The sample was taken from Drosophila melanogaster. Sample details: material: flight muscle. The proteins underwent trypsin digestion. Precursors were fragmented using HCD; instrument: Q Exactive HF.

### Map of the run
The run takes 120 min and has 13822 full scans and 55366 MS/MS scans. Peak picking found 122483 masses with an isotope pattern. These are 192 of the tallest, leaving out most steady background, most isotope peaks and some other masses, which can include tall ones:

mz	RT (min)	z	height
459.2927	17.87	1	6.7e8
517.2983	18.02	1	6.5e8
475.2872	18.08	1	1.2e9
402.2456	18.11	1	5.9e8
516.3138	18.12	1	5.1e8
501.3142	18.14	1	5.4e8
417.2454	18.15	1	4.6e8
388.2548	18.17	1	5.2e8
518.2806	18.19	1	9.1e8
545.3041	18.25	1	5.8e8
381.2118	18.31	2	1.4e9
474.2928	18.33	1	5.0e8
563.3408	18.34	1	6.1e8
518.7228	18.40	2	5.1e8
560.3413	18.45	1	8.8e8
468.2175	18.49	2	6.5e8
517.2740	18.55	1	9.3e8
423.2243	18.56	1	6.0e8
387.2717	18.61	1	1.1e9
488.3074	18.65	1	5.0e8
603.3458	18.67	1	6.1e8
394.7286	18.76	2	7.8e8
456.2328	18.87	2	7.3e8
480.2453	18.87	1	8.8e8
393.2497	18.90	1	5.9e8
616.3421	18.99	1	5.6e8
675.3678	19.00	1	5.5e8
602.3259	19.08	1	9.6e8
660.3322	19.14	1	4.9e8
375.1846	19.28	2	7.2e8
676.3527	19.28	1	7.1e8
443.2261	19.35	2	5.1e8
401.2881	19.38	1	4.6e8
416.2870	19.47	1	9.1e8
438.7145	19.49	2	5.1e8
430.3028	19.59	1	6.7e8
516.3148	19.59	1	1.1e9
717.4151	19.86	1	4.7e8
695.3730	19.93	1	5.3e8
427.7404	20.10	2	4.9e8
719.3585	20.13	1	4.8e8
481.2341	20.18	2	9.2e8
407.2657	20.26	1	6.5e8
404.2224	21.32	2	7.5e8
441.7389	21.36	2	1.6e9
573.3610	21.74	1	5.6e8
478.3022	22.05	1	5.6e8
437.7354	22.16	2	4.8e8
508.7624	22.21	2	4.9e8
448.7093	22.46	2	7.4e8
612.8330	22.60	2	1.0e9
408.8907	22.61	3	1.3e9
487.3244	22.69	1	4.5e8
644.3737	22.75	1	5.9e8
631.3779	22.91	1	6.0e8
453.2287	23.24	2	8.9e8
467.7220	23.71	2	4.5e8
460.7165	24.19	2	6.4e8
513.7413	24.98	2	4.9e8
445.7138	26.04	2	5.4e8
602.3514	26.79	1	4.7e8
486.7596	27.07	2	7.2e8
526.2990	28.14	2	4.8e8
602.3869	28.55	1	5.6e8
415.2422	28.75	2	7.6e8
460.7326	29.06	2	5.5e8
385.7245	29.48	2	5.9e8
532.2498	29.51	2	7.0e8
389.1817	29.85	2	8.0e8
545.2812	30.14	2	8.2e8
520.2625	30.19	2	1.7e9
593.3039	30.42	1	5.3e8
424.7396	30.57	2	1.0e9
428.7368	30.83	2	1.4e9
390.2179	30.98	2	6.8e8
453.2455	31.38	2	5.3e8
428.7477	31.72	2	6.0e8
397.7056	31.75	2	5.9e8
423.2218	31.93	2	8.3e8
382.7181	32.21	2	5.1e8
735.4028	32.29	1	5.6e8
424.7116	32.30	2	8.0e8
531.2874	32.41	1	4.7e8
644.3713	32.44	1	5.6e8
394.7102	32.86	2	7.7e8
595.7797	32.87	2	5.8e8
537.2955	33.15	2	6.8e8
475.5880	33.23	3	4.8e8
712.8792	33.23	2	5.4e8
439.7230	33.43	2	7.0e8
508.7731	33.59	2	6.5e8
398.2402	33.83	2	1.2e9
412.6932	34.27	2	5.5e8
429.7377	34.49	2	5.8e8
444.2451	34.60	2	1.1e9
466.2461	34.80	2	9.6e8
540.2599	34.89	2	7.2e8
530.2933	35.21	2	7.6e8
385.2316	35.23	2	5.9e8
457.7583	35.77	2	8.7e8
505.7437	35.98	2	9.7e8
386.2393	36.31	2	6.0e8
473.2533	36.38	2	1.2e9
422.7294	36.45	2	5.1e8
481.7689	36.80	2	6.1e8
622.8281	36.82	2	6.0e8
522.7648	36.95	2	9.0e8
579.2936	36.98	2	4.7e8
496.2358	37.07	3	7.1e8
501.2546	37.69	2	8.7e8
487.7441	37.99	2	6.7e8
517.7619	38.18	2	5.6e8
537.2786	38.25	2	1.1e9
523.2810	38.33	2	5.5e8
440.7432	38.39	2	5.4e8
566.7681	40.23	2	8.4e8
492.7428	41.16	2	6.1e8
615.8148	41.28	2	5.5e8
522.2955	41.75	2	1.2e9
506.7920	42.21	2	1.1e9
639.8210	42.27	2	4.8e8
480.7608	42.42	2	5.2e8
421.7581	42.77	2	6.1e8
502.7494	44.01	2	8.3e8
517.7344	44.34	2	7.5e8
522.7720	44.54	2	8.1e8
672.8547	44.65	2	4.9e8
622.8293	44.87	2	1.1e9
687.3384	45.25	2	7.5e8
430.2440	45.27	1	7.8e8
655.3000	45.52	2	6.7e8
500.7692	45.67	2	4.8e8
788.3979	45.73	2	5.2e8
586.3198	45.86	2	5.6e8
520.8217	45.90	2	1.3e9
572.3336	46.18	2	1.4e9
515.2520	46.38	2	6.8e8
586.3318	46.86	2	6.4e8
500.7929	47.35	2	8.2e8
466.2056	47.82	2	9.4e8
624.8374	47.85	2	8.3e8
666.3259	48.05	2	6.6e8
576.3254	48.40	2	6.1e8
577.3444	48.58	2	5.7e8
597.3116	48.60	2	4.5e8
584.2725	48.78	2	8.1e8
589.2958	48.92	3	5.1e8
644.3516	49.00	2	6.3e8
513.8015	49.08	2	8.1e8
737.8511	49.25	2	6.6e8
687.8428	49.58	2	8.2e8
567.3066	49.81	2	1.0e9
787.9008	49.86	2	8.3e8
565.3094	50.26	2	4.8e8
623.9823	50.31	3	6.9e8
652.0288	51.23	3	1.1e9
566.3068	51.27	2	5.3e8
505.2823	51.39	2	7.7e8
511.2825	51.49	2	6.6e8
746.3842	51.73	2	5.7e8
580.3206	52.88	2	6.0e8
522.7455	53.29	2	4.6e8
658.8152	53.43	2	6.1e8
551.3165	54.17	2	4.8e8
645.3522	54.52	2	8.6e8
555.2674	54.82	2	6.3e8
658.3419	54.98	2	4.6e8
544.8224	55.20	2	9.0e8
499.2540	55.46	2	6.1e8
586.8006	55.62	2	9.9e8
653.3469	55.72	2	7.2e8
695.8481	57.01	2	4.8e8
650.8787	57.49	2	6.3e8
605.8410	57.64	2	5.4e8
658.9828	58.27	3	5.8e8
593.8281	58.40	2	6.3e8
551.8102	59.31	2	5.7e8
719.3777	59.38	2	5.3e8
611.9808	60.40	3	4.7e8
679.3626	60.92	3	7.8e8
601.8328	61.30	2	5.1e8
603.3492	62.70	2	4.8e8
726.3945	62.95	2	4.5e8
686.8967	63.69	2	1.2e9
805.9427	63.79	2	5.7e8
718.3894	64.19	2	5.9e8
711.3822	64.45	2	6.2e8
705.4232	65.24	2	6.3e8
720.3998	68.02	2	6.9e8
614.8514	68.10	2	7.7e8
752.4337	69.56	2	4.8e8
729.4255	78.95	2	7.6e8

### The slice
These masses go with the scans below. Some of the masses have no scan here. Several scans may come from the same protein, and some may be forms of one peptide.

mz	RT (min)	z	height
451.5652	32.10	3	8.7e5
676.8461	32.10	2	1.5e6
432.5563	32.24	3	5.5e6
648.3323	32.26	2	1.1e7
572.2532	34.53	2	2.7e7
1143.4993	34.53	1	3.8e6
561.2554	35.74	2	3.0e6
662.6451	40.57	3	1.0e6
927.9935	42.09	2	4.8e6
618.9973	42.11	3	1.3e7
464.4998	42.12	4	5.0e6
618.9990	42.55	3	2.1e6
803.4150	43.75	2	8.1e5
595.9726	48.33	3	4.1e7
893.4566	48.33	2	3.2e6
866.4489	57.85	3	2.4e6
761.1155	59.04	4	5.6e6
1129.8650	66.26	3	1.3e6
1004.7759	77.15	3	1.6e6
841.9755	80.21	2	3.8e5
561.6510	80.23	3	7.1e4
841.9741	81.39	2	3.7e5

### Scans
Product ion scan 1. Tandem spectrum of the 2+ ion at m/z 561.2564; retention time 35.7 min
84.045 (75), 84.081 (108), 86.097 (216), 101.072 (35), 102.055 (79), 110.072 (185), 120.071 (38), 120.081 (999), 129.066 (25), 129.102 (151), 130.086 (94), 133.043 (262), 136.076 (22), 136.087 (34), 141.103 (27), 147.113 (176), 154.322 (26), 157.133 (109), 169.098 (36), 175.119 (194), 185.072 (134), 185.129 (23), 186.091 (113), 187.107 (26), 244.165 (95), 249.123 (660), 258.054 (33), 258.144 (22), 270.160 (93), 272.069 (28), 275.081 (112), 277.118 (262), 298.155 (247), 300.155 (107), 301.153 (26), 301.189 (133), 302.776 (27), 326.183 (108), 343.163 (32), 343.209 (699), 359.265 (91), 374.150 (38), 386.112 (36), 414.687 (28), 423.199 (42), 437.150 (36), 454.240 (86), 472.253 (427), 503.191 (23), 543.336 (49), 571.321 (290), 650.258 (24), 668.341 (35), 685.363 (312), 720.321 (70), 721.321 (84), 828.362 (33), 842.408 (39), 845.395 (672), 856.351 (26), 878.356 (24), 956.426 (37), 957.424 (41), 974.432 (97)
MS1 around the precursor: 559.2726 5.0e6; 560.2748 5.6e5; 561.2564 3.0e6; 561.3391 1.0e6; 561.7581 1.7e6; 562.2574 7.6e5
Sequences that fit:
1) FEC(cam)NVEPAR [0.99]
From: Titin (sls, Q9I7U4)
Identified fragments:
175.119	y1+
343.209	y3+
472.253	y4+
571.321	y5+
685.363	y6+
845.395	y7+
423.199	y7++
974.432	y8+
277.118	b2+
437.150	b3+
650.258	b5+
326.183	y3-NH3+
454.240	y4-H2O+
668.341	y6-NH3+
828.362	y7-NH3+
414.687	y7-NH3++
956.426	y8-H2O+
249.123	a2+
141.103	internal PA-CO
169.098	internal PA
275.081	internal C(cam)N
343.163	internal NVE
374.150	internal C(cam)NV
503.191	internal EC(cam)NV
84.045	imm(E-H2O)
102.055	imm(E)
120.081	imm(F)
133.043	imm(C(cam))
957.424	y8-H2O+ 13C

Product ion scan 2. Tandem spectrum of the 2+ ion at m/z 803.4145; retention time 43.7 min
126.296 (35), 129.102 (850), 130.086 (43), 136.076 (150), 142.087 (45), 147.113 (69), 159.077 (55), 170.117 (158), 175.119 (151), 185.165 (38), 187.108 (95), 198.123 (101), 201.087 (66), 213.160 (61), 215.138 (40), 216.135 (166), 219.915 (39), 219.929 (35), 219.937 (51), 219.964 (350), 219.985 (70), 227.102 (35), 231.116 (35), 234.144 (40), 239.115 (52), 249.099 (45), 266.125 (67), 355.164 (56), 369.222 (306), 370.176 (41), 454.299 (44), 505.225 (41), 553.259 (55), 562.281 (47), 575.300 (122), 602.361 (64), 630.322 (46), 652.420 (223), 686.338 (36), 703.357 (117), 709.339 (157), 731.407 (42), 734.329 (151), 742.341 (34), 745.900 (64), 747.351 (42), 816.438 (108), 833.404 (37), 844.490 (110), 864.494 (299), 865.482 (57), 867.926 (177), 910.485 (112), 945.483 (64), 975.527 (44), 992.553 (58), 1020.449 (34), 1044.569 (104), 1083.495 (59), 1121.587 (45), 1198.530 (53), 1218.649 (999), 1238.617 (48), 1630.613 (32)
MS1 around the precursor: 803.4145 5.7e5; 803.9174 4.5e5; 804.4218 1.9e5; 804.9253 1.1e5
Sequences that fit:
1) DGSKPEQPDLGIPPR [0.99]
From: Titin (sls, Q9I7U4)
Identified fragments:
175.119	y1+
369.222	y3+
652.420	y6+
864.494	y8+
992.553	y9+
1121.587	y10+
1218.649	y11+
745.900	y14++
742.341	b7+
975.527	y9-NH3+
370.176	b4-H2O+
355.164	internal PEQ

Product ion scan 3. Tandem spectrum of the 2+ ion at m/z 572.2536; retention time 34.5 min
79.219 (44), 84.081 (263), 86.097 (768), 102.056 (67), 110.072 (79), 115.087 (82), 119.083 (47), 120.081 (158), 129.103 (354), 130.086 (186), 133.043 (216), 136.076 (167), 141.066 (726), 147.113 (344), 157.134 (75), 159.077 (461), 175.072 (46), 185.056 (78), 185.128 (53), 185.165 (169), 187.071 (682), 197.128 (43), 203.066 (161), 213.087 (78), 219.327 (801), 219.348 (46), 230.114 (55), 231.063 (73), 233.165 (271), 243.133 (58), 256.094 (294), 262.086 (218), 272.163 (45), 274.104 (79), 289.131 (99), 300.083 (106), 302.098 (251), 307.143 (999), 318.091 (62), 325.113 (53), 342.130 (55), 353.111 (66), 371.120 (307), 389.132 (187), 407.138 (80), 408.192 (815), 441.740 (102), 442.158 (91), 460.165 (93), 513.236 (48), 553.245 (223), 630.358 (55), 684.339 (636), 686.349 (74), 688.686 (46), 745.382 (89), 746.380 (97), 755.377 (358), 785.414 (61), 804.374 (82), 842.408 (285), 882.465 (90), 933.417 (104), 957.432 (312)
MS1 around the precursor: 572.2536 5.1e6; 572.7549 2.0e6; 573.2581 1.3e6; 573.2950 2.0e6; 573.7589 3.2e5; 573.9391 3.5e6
Sequences that fit:
1) ADDSAIYTC(cam)K [0.99]
From: Titin (sls, Q9I7U4)
Identified fragments:
147.113	y1+
307.143	y2+
408.192	y3+
684.339	y5+
755.377	y6+
842.408	y7+
957.432	y8+
187.071	b2+
302.098	b3+
389.132	b4+
460.165	b5+
129.103	y1-H2O+
130.086	y1-NH3+
289.131	y2-H2O+
553.245	y4-H2O+
371.120	b4-H2O+
442.158	b5-H2O+
159.077	a2+
274.104	a3+
157.134	internal AI-CO
175.072	internal DS-CO
185.056	internal DS-H2O
185.128	internal AI
203.066	internal DS
231.063	internal DD
262.086	internal TC(cam)
272.163	internal SAI
300.083	internal DDS-H2O
318.091	internal DDS
84.081	imm(K-NH3)
86.097	imm(L/I)
133.043	imm(C(cam))
136.076	imm(Y)

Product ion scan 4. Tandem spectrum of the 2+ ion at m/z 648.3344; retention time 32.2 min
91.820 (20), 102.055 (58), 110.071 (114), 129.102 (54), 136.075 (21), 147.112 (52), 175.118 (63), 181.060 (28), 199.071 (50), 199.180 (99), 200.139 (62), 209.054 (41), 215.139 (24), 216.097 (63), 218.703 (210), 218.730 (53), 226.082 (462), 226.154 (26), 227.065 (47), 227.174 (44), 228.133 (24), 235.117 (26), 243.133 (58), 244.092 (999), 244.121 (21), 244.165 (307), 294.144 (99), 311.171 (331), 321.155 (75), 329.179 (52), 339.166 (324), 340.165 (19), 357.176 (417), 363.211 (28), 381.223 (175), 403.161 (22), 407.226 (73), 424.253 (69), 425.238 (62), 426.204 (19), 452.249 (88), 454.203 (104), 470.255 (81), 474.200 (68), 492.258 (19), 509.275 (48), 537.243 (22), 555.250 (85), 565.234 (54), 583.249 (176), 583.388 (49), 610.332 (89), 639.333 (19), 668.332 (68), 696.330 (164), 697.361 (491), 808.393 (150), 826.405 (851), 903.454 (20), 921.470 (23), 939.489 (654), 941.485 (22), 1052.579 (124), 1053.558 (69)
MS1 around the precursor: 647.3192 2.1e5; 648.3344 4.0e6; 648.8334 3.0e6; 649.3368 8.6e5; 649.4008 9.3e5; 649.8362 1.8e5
Sequences that fit:
1) ENIIESTQHPK [0.99]
From: Titin (sls, Q9I7U4)
Identified fragments:
147.112	y1+
244.165	y2+
381.223	y3+
509.275	y4+
610.332	y5+
697.361	y6+
826.405	y7+
939.489	y8+
1052.579	y9+
244.092	b2+
357.176	b3+
470.255	b4+
129.102	y1-H2O+
226.154	y2-H2O+
363.211	y3-H2O+
492.258	y4-NH3+
808.393	y7-H2O+
921.470	y8-H2O+
226.082	b2-H2O+
227.065	b2-NH3+
339.166	b3-H2O+
452.249	b4-H2O+
668.332	b6-H2O+
102.055	a1+
216.097	a2+
329.179	a3+
639.333	prec-H2O++
199.180	internal II-CO
200.139	internal NI-CO
215.139	internal IE-CO
227.174	internal II
228.133	internal NI
235.117	internal HP
243.133	internal IE
454.203	internal STQH
110.071	imm(H)

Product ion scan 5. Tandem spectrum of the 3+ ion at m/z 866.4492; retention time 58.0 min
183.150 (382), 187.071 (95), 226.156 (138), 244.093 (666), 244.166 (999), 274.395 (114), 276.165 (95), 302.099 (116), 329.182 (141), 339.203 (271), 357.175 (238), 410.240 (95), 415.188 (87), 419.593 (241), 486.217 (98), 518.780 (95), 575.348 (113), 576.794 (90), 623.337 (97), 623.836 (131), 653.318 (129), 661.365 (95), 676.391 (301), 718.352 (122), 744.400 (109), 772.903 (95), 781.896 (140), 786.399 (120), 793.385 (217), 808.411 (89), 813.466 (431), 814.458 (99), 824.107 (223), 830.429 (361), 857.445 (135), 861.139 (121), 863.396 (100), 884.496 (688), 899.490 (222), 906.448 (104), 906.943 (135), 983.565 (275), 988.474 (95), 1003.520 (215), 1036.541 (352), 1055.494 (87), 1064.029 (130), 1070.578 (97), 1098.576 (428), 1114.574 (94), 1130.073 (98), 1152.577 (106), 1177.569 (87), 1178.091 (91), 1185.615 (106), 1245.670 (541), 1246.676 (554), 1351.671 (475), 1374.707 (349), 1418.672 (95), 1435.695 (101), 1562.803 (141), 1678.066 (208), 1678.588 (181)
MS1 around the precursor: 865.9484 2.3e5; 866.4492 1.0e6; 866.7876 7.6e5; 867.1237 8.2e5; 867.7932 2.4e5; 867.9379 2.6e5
Sequences that fit:
1) PLQAEFHLSEAQPIHLEANVEPK [0.90]
From: Titin (sls, Q9I7U4)
Identified fragments:
244.166	y2+
329.182	y6++
786.399	y7+
899.490	y8+
1036.541	y9+
518.780	y9++
1246.676	y11+
623.836	y11++
1130.073	y20++
339.203	b3+
410.240	b4+
1152.577	b10+
576.794	b10++
1351.671	b12+
226.156	y2-H2O+
772.903	b14-NH3++
183.150	a2+
661.365	internal PIHLEA

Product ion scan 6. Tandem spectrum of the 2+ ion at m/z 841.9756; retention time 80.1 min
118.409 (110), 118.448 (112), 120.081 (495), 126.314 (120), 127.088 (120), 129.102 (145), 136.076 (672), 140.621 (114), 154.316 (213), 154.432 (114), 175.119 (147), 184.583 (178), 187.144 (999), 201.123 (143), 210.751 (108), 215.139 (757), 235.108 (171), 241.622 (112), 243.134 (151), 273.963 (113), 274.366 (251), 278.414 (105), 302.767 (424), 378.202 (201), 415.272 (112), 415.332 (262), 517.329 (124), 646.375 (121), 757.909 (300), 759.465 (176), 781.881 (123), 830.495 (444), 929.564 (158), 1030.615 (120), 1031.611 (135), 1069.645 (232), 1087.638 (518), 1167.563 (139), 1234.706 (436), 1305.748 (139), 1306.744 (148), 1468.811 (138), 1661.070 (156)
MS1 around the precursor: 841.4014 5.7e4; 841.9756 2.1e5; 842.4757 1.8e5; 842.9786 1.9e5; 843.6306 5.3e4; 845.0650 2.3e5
Sequences that fit:
1) TIYAFGTVALEVLGTK [0.99]
From: Titin (sls, Q9I7U4)
Identified fragments:
517.329	y5+
646.375	y6+
759.465	y7+
830.495	y8+
929.564	y9+
1030.615	y10+
1087.638	y11+
1234.706	y12+
1305.748	y13+
1468.811	y14+
215.139	b2+
378.202	b3+
129.102	y1-H2O+
1069.645	y11-H2O+
187.144	a2+
201.123	internal TV
235.108	internal YA
243.134	internal LE
120.081	imm(F)
136.076	imm(Y)
1031.611	y10+ 13C
1306.744	y13+ 13C

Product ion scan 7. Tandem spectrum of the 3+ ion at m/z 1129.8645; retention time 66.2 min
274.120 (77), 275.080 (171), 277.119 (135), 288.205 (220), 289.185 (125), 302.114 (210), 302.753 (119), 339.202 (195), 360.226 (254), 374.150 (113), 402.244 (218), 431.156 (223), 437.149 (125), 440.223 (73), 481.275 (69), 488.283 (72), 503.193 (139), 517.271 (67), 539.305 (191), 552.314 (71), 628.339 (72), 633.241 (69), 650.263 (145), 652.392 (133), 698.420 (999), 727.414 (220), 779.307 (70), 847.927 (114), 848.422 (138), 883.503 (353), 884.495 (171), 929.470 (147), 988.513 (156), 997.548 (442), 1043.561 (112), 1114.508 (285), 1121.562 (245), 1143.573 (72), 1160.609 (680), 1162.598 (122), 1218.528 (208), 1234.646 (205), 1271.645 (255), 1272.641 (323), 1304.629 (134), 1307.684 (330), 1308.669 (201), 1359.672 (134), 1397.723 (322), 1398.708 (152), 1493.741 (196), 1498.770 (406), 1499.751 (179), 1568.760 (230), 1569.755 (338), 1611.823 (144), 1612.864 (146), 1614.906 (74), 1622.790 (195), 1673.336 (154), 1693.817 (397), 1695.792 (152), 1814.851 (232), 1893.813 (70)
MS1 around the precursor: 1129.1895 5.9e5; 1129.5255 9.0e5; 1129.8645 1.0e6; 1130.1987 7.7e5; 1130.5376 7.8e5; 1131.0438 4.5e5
Sequences that fit:
1) FEC(cam)NVEPARDPTM(ox)SIEWFYNGQPLQAAAK via the M+2 peak [0.98]
From: Titin (sls, Q9I7U4)
Identified fragments:
289.185	y3+
360.226	y4+
488.283	y5+
698.420	y7+
883.503	y9+
997.548	y10+
1160.609	y11+
1307.684	y12+
1493.741	y13+
1622.790	y14+
277.119	b2+
437.149	b3+
650.263	b5+
779.307	b6+
1218.528	b10+
1143.573	y11-NH3+
1359.672	y24-H2O++
633.241	b5-NH3+
339.202	internal QPL
374.150	internal C(cam)NV
481.275	internal PLQAA
503.193	internal EC(cam)NV
552.314	internal PLQAAA

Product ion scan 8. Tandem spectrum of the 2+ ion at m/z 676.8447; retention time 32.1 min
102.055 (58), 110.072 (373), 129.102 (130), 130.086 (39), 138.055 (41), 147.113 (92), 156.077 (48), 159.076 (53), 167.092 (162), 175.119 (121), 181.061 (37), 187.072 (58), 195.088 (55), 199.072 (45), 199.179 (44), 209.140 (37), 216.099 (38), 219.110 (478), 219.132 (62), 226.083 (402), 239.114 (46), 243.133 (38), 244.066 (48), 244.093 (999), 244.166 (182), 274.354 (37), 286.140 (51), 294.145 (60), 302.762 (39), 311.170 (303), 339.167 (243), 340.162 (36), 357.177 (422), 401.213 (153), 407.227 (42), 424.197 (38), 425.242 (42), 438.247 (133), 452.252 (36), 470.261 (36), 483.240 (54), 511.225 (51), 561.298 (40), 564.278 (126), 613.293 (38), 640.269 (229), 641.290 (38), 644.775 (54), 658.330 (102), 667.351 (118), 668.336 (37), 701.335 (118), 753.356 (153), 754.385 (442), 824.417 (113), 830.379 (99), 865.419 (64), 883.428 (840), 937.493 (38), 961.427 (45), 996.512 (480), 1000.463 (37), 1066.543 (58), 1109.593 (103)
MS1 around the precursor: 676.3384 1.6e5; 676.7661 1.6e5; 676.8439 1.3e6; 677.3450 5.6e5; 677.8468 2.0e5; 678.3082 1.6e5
Against scan 4, the neutral mass is about 57.02 Da heavier. The peaks in common include scan 4's b2+, b3+, b4+, y1+ and y2+. Shifted by that mass: scan 4's y3+ to 438.247, y5+ to 667.351, y6+ to 754.385, y7+ to 883.428, y8+ to 996.512.
Sequences that fit:
1) ENIIESTQH(cam)PK [0.90]
From: Titin (sls, Q9I7U4)
Identified fragments:
147.113	y1+
244.166	y2+
438.247	y3+
667.351	y5+
754.385	y6+
883.428	y7+
996.512	y8+
1109.593	y9+
244.093	b2+
357.177	b3+
470.261	b4+
129.102	y1-H2O+
130.086	y1-NH3+
865.419	y7-H2O+
226.083	b2-H2O+
339.167	b3-H2O+
452.252	b4-H2O+
102.055	a1+
216.099	a2+
668.336	prec-NH3++
243.133	internal IE
424.197	internal TQH(cam)
511.225	internal STQH(cam)
110.072	imm(H)

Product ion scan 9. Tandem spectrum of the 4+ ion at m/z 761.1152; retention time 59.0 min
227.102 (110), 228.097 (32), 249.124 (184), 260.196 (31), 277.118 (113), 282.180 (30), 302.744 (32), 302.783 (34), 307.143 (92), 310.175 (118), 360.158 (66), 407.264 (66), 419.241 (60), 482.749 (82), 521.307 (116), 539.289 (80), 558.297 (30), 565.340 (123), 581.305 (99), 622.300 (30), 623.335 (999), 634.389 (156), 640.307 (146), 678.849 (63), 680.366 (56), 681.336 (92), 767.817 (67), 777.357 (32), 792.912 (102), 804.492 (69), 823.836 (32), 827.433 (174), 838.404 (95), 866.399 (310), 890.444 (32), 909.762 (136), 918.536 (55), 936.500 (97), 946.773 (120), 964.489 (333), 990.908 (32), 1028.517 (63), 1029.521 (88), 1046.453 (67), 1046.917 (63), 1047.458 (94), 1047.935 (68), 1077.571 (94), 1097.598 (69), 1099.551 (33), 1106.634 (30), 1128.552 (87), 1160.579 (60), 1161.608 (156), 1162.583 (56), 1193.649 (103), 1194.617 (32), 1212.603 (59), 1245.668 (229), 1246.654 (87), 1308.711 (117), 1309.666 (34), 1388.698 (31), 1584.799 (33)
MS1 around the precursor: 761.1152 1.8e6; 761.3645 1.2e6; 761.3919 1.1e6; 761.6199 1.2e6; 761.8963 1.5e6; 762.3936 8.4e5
Sequences that fit:
1) EGRPEAPEPTYETPVFITHLNNIEC(cam)K [0.90]
From: Titin (sls, Q9I7U4)
Identified fragments:
307.143	y2+
777.357	y6+
890.444	y7+
1128.552	y9+
1388.698	y11+
1584.799	y13+
792.912	y13++
640.307	b6+
866.399	b8+
622.300	b6-H2O+
838.404	a8+
Likely also present: FEPALHFDVGVYK [z=2] - b2+ 277.118, y2+ 310.175, y6+ 680.366, y7+ 827.433, y8+ 964.489, y9+ 1077.571, b11+ 1212.603, y11+ 1245.668

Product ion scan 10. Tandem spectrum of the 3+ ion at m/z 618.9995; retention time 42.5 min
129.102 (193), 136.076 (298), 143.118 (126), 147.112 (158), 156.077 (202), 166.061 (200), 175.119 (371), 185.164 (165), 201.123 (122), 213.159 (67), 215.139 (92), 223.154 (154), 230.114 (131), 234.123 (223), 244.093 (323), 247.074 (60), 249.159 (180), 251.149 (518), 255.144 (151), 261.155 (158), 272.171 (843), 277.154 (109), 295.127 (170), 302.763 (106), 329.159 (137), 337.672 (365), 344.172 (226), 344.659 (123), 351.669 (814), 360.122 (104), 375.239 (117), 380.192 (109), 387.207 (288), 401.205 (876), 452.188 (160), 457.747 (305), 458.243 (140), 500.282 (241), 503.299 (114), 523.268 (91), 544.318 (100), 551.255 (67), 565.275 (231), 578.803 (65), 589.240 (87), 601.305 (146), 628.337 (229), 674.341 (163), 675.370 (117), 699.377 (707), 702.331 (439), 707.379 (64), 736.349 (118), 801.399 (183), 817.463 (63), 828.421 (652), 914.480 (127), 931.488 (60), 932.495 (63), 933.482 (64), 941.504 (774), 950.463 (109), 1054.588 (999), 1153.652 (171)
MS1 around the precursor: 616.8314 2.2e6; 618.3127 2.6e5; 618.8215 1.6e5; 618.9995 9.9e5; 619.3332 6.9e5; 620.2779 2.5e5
Sequences that fit:
1) LHEGQHVLLEAQVEPR [0.99]
From: Titin (sls, Q9I7U4)
Identified fragments:
175.119	y1+
272.171	y2+
500.282	y4+
628.337	y5+
699.377	y6+
828.421	y7+
941.504	y8+
1054.588	y9+
1153.652	y10+
251.149	b2+
380.192	b3+
565.275	b5+
702.331	b6+
351.669	b6++
801.399	b7+
401.205	b7++
914.480	b8+
457.747	b8++
578.803	b10++
255.144	y2-NH3+
223.154	a2+
185.164	internal VL-CO
213.159	internal VL
452.188	internal HEGQ

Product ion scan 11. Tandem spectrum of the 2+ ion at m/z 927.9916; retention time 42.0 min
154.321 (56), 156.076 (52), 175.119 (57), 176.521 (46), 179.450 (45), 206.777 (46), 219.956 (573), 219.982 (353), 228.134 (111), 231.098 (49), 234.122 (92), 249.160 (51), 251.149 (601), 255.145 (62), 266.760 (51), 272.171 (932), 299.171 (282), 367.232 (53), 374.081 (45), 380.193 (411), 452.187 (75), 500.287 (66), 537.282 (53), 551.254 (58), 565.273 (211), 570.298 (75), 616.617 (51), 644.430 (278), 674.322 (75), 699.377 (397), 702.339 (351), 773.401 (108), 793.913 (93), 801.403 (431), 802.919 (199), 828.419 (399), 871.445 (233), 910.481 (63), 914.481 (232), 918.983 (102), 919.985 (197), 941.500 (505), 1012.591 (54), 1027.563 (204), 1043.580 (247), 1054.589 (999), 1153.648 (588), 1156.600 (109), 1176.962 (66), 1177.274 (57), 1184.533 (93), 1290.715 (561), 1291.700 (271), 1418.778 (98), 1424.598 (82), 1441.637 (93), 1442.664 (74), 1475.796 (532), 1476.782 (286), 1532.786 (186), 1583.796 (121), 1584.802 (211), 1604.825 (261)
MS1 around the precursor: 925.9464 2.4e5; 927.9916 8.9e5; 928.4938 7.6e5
The same neutral mass as scan 10, in a different charge state and at about the same time. Recurring here: that scan's y1+, y2+, y4+, y6+, y7+, y8+, y9+ and y10+.
Sequences that fit:
1) LHEGQHVLLEAQVEPR [0.99]
From: Titin (sls, Q9I7U4)
Identified fragments:
175.119	y1+
272.171	y2+
500.287	y4+
699.377	y6+
828.419	y7+
941.500	y8+
1054.589	y9+
1153.648	y10+
1290.715	y11+
1418.778	y12+
1475.796	y13+
1604.825	y14+
802.919	y14++
871.445	y15++
251.149	b2+
380.193	b3+
565.273	b5+
702.339	b6+
801.403	b7+
914.481	b8+
1027.563	b9+
1156.600	b10+
1583.796	b14+
255.145	y2-NH3+
793.913	y14-H2O++
570.298	b10-NH3++
773.401	a7+
918.983	prec-H2O++
228.134	internal QV
299.171	internal AQV
452.187	internal HEGQ
1584.802	b14+ 13C

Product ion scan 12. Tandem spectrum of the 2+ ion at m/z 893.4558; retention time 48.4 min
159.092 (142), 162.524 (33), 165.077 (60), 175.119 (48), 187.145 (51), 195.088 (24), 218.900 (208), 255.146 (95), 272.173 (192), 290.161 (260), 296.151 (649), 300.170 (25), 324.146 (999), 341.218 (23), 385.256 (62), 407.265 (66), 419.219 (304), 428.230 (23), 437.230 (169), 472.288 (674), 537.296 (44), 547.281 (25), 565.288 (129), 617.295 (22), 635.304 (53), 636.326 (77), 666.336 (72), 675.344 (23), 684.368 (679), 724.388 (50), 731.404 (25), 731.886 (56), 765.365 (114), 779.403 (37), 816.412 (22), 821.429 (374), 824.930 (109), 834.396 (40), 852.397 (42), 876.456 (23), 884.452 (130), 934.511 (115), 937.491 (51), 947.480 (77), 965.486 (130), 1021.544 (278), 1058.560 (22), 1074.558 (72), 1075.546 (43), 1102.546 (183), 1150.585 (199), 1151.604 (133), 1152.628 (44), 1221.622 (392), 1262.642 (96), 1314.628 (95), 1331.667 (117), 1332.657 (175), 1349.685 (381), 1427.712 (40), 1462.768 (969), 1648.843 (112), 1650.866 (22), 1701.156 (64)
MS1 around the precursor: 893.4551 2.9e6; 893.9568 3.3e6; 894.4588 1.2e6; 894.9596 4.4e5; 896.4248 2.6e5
Sequences that fit:
1) HWLQAESLHPDSLPR [0.99]
From: Titin (sls, Q9I7U4)
Identified fragments:
175.119	y1+
272.173	y2+
385.256	y3+
472.288	y4+
684.368	y6+
821.429	y7+
934.511	y8+
1021.544	y9+
1150.585	y10+
1221.622	y11+
1349.685	y12+
675.344	y12++
1462.768	y13+
731.886	y13++
1648.843	y14+
824.930	y14++
324.146	b2+
437.230	b3+
565.288	b4+
636.326	b5+
765.365	b6+
852.397	b7+
965.486	b8+
1102.546	b9+
1314.628	b11+
255.146	y2-NH3+
1331.667	y12-H2O+
1332.657	y12-NH3+
666.336	y12-H2O++
816.412	y14-NH3++
419.219	b3-H2O+
547.281	b4-H2O+
834.396	b7-H2O+
947.480	b8-H2O+
296.151	a2+
537.296	a4+
937.491	a8+
884.452	prec-H2O++
300.170	internal WL
428.230	internal WLQ
159.092	imm(W)

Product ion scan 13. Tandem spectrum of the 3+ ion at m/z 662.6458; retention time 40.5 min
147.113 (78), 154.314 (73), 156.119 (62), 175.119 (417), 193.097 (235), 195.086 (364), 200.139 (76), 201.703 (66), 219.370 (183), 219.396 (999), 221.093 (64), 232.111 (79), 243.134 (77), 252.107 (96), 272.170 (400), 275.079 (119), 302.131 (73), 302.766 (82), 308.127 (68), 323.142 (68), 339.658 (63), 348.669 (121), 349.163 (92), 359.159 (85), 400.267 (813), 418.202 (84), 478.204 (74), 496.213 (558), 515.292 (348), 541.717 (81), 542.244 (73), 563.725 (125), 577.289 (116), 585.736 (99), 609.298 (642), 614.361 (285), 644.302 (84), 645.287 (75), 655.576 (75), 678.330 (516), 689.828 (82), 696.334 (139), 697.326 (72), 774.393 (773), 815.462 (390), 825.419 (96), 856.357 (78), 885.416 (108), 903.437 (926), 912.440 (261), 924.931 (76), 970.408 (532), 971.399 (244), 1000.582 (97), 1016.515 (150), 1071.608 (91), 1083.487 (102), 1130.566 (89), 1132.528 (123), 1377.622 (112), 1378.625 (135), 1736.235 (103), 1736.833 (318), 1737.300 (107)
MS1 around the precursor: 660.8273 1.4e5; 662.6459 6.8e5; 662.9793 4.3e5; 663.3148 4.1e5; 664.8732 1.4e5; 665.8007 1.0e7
Sequences that fit:
1) HGTAEISC(cam)NLEC(cam)VDKPR [0.99]
From: Titin (sls, Q9I7U4)
Identified fragments:
175.119	y1+
272.170	y2+
400.267	y3+
515.292	y4+
614.361	y5+
774.393	y6+
903.437	y7+
1016.515	y8+
1130.566	y9+
1377.622	y11+
924.931	y16++
195.086	b2+
496.213	b5+
609.298	b6+
696.334	b7+
348.669	b7++
856.357	b8+
970.408	b9+
1083.487	b10+
542.244	b10++
885.416	y7-H2O+
349.163	b4-H2O+
478.204	b5-H2O+
339.658	b7-H2O++
243.134	internal EI
275.079	internal C(cam)N
302.131	internal TAE
1378.625	y11+ 13C

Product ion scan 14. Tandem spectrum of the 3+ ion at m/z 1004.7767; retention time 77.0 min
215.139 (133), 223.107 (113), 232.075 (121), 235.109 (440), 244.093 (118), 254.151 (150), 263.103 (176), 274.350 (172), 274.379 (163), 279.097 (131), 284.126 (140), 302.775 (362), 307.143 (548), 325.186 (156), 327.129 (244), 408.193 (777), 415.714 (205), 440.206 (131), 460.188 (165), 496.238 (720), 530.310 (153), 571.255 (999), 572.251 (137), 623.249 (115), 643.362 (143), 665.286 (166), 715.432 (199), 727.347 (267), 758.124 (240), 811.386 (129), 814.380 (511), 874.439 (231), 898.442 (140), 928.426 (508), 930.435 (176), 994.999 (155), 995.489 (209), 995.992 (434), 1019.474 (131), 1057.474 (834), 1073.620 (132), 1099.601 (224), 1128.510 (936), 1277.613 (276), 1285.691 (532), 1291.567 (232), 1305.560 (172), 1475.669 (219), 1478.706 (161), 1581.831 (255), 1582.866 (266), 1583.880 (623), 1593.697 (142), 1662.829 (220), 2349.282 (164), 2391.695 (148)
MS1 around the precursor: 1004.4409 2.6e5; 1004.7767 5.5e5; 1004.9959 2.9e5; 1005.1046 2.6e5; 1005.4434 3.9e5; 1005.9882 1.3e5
Sequences that fit:
1) SIYDFGYC(cam)ALDLTNSYAENSGVYTC(cam)K via the M+1 peak [0.90]
From: Titin (sls, Q9I7U4)
Identified fragments:
307.143	y2+
408.193	y3+
571.255	y4+
727.347	y6+
814.380	y7+
928.426	y8+
1057.474	y9+
1128.510	y10+
1291.567	y11+
1593.697	y14+
1305.560	b11+
665.286	b6-H2O+
460.188	internal C(cam)ALD

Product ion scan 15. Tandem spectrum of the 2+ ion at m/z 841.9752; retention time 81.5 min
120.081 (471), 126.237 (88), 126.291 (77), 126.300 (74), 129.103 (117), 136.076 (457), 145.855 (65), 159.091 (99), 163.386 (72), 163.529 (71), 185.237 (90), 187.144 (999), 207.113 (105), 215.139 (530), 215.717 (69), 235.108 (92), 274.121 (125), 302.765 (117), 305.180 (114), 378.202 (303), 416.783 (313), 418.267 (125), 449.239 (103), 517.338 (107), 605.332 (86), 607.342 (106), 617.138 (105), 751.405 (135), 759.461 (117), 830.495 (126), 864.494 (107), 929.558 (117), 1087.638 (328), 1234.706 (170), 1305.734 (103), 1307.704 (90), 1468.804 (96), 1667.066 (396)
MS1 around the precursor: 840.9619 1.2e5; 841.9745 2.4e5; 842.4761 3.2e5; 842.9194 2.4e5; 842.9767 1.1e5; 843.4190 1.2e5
Same precursor as scan 6. Shared peaks include scan 6's y5+, y7+, y8+, y9+, y11+, y12+, y13+ and y14+.
Sequences that fit:
1) TIYAFGTVALEVLGTK [0.99]
From: Titin (sls, Q9I7U4)
Identified fragments:
305.180	y3+
418.267	y4+
517.338	y5+
759.461	y7+
830.495	y8+
929.558	y9+
1087.638	y11+
1234.706	y12+
1305.734	y13+
1468.804	y14+
215.139	b2+
378.202	b3+
449.239	b4+
129.103	y1-H2O+
187.144	a2+
207.113	internal YA-CO
235.108	internal YA
120.081	imm(F)
136.076	imm(Y)

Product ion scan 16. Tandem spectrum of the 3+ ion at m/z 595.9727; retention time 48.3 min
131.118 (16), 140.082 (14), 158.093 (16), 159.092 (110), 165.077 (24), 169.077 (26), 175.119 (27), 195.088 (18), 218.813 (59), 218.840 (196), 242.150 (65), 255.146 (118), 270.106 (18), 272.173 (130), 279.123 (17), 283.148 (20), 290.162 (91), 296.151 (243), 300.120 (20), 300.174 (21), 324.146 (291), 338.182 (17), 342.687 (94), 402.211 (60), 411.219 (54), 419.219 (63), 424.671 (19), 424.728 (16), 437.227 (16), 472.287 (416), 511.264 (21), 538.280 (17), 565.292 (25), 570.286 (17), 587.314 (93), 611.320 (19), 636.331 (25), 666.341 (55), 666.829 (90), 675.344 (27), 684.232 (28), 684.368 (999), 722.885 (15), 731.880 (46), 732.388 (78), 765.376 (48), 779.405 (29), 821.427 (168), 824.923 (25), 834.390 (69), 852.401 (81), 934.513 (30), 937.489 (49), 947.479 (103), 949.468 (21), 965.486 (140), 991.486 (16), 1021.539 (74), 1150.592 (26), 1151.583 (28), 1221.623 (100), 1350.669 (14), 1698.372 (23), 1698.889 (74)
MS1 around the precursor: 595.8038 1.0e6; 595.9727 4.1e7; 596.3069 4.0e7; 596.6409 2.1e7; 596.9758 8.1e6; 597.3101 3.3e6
The same neutral mass as scan 12, at another charge and at about the same time. Shared peaks include that scan's y7+, y8+, y9+, y10+, y11+, y12++, y13++ and y14++.
Sequences that fit:
1) HWLQAESLHPDSLPR [0.99]
From: Titin (sls, Q9I7U4)
Identified fragments:
175.119	y1+
272.173	y2+
472.287	y4+
587.314	y5+
684.368	y6+
342.687	y6++
821.427	y7+
411.219	y7++
934.513	y8+
1021.539	y9+
1150.592	y10+
1221.623	y11+
611.320	y11++
675.344	y12++
731.880	y13++
824.923	y14++
324.146	b2+
437.227	b3+
565.292	b4+
283.148	b4++
636.331	b5+
765.376	b6+
852.401	b7+
965.486	b8+
158.093	y1-NH3+
255.146	y2-NH3+
570.286	y5-NH3+
402.211	y7-H2O++
666.341	y12-H2O++
666.829	y12-NH3++
722.885	y13-H2O++
419.219	b3-H2O+
834.390	b7-H2O+
947.479	b8-H2O+
296.151	a2+
937.489	a8+
242.150	internal LQ
300.120	internal PDS
338.182	internal SLH
159.092	imm(W)

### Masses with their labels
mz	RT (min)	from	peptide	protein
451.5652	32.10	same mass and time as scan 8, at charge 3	ENIIESTQH(cam)PK	sls
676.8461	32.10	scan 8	ENIIESTQH(cam)PK	sls
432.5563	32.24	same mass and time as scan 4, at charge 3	ENIIESTQHPK	sls
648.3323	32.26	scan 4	ENIIESTQHPK	sls
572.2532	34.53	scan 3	ADDSAIYTC(cam)K	sls
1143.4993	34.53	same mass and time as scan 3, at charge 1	ADDSAIYTC(cam)K	sls
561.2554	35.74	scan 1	FEC(cam)NVEPAR	sls
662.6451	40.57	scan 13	HGTAEISC(cam)NLEC(cam)VDKPR	sls
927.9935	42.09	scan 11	LHEGQHVLLEAQVEPR	sls
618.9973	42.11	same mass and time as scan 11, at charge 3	LHEGQHVLLEAQVEPR	sls
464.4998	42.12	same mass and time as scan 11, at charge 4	LHEGQHVLLEAQVEPR	sls
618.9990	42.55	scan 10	LHEGQHVLLEAQVEPR	sls
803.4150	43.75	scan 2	DGSKPEQPDLGIPPR	sls
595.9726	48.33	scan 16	HWLQAESLHPDSLPR	sls
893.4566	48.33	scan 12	HWLQAESLHPDSLPR	sls
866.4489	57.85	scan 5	PLQAEFHLSEAQPIHLEANVEPK	sls
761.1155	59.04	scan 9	EGRPEAPEPTYETPVFITHLNNIEC(cam)K	sls
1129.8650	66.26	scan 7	FEC(cam)NVEPARDPTM(ox)SIEWFYNGQPLQAAAK via the M+2 peak	sls
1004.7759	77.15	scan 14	SIYDFGYC(cam)ALDLTNSYAENSGVYTC(cam)K via the M+1 peak	sls
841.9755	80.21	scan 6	TIYAFGTVALEVLGTK	sls
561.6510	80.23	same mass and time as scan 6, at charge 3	TIYAFGTVALEVLGTK	sls
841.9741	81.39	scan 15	TIYAFGTVALEVLGTK	sls

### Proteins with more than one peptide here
- Scans 1, 2, 3, 4, 5, 6, 7, 8, 9, 10, 11, 12, 13, 14, 15 and 16: 12 peptides of Titin (sls, Q9I7U4). These scans cover residues 2634-2649, 2689-2698, 2718-2732, 2741-2766, 2773-2801, 2804-2829, 2897-2919, 2988-2998, 3016-3030, 3080-3095 and 3110-3126 of its 18141 residues.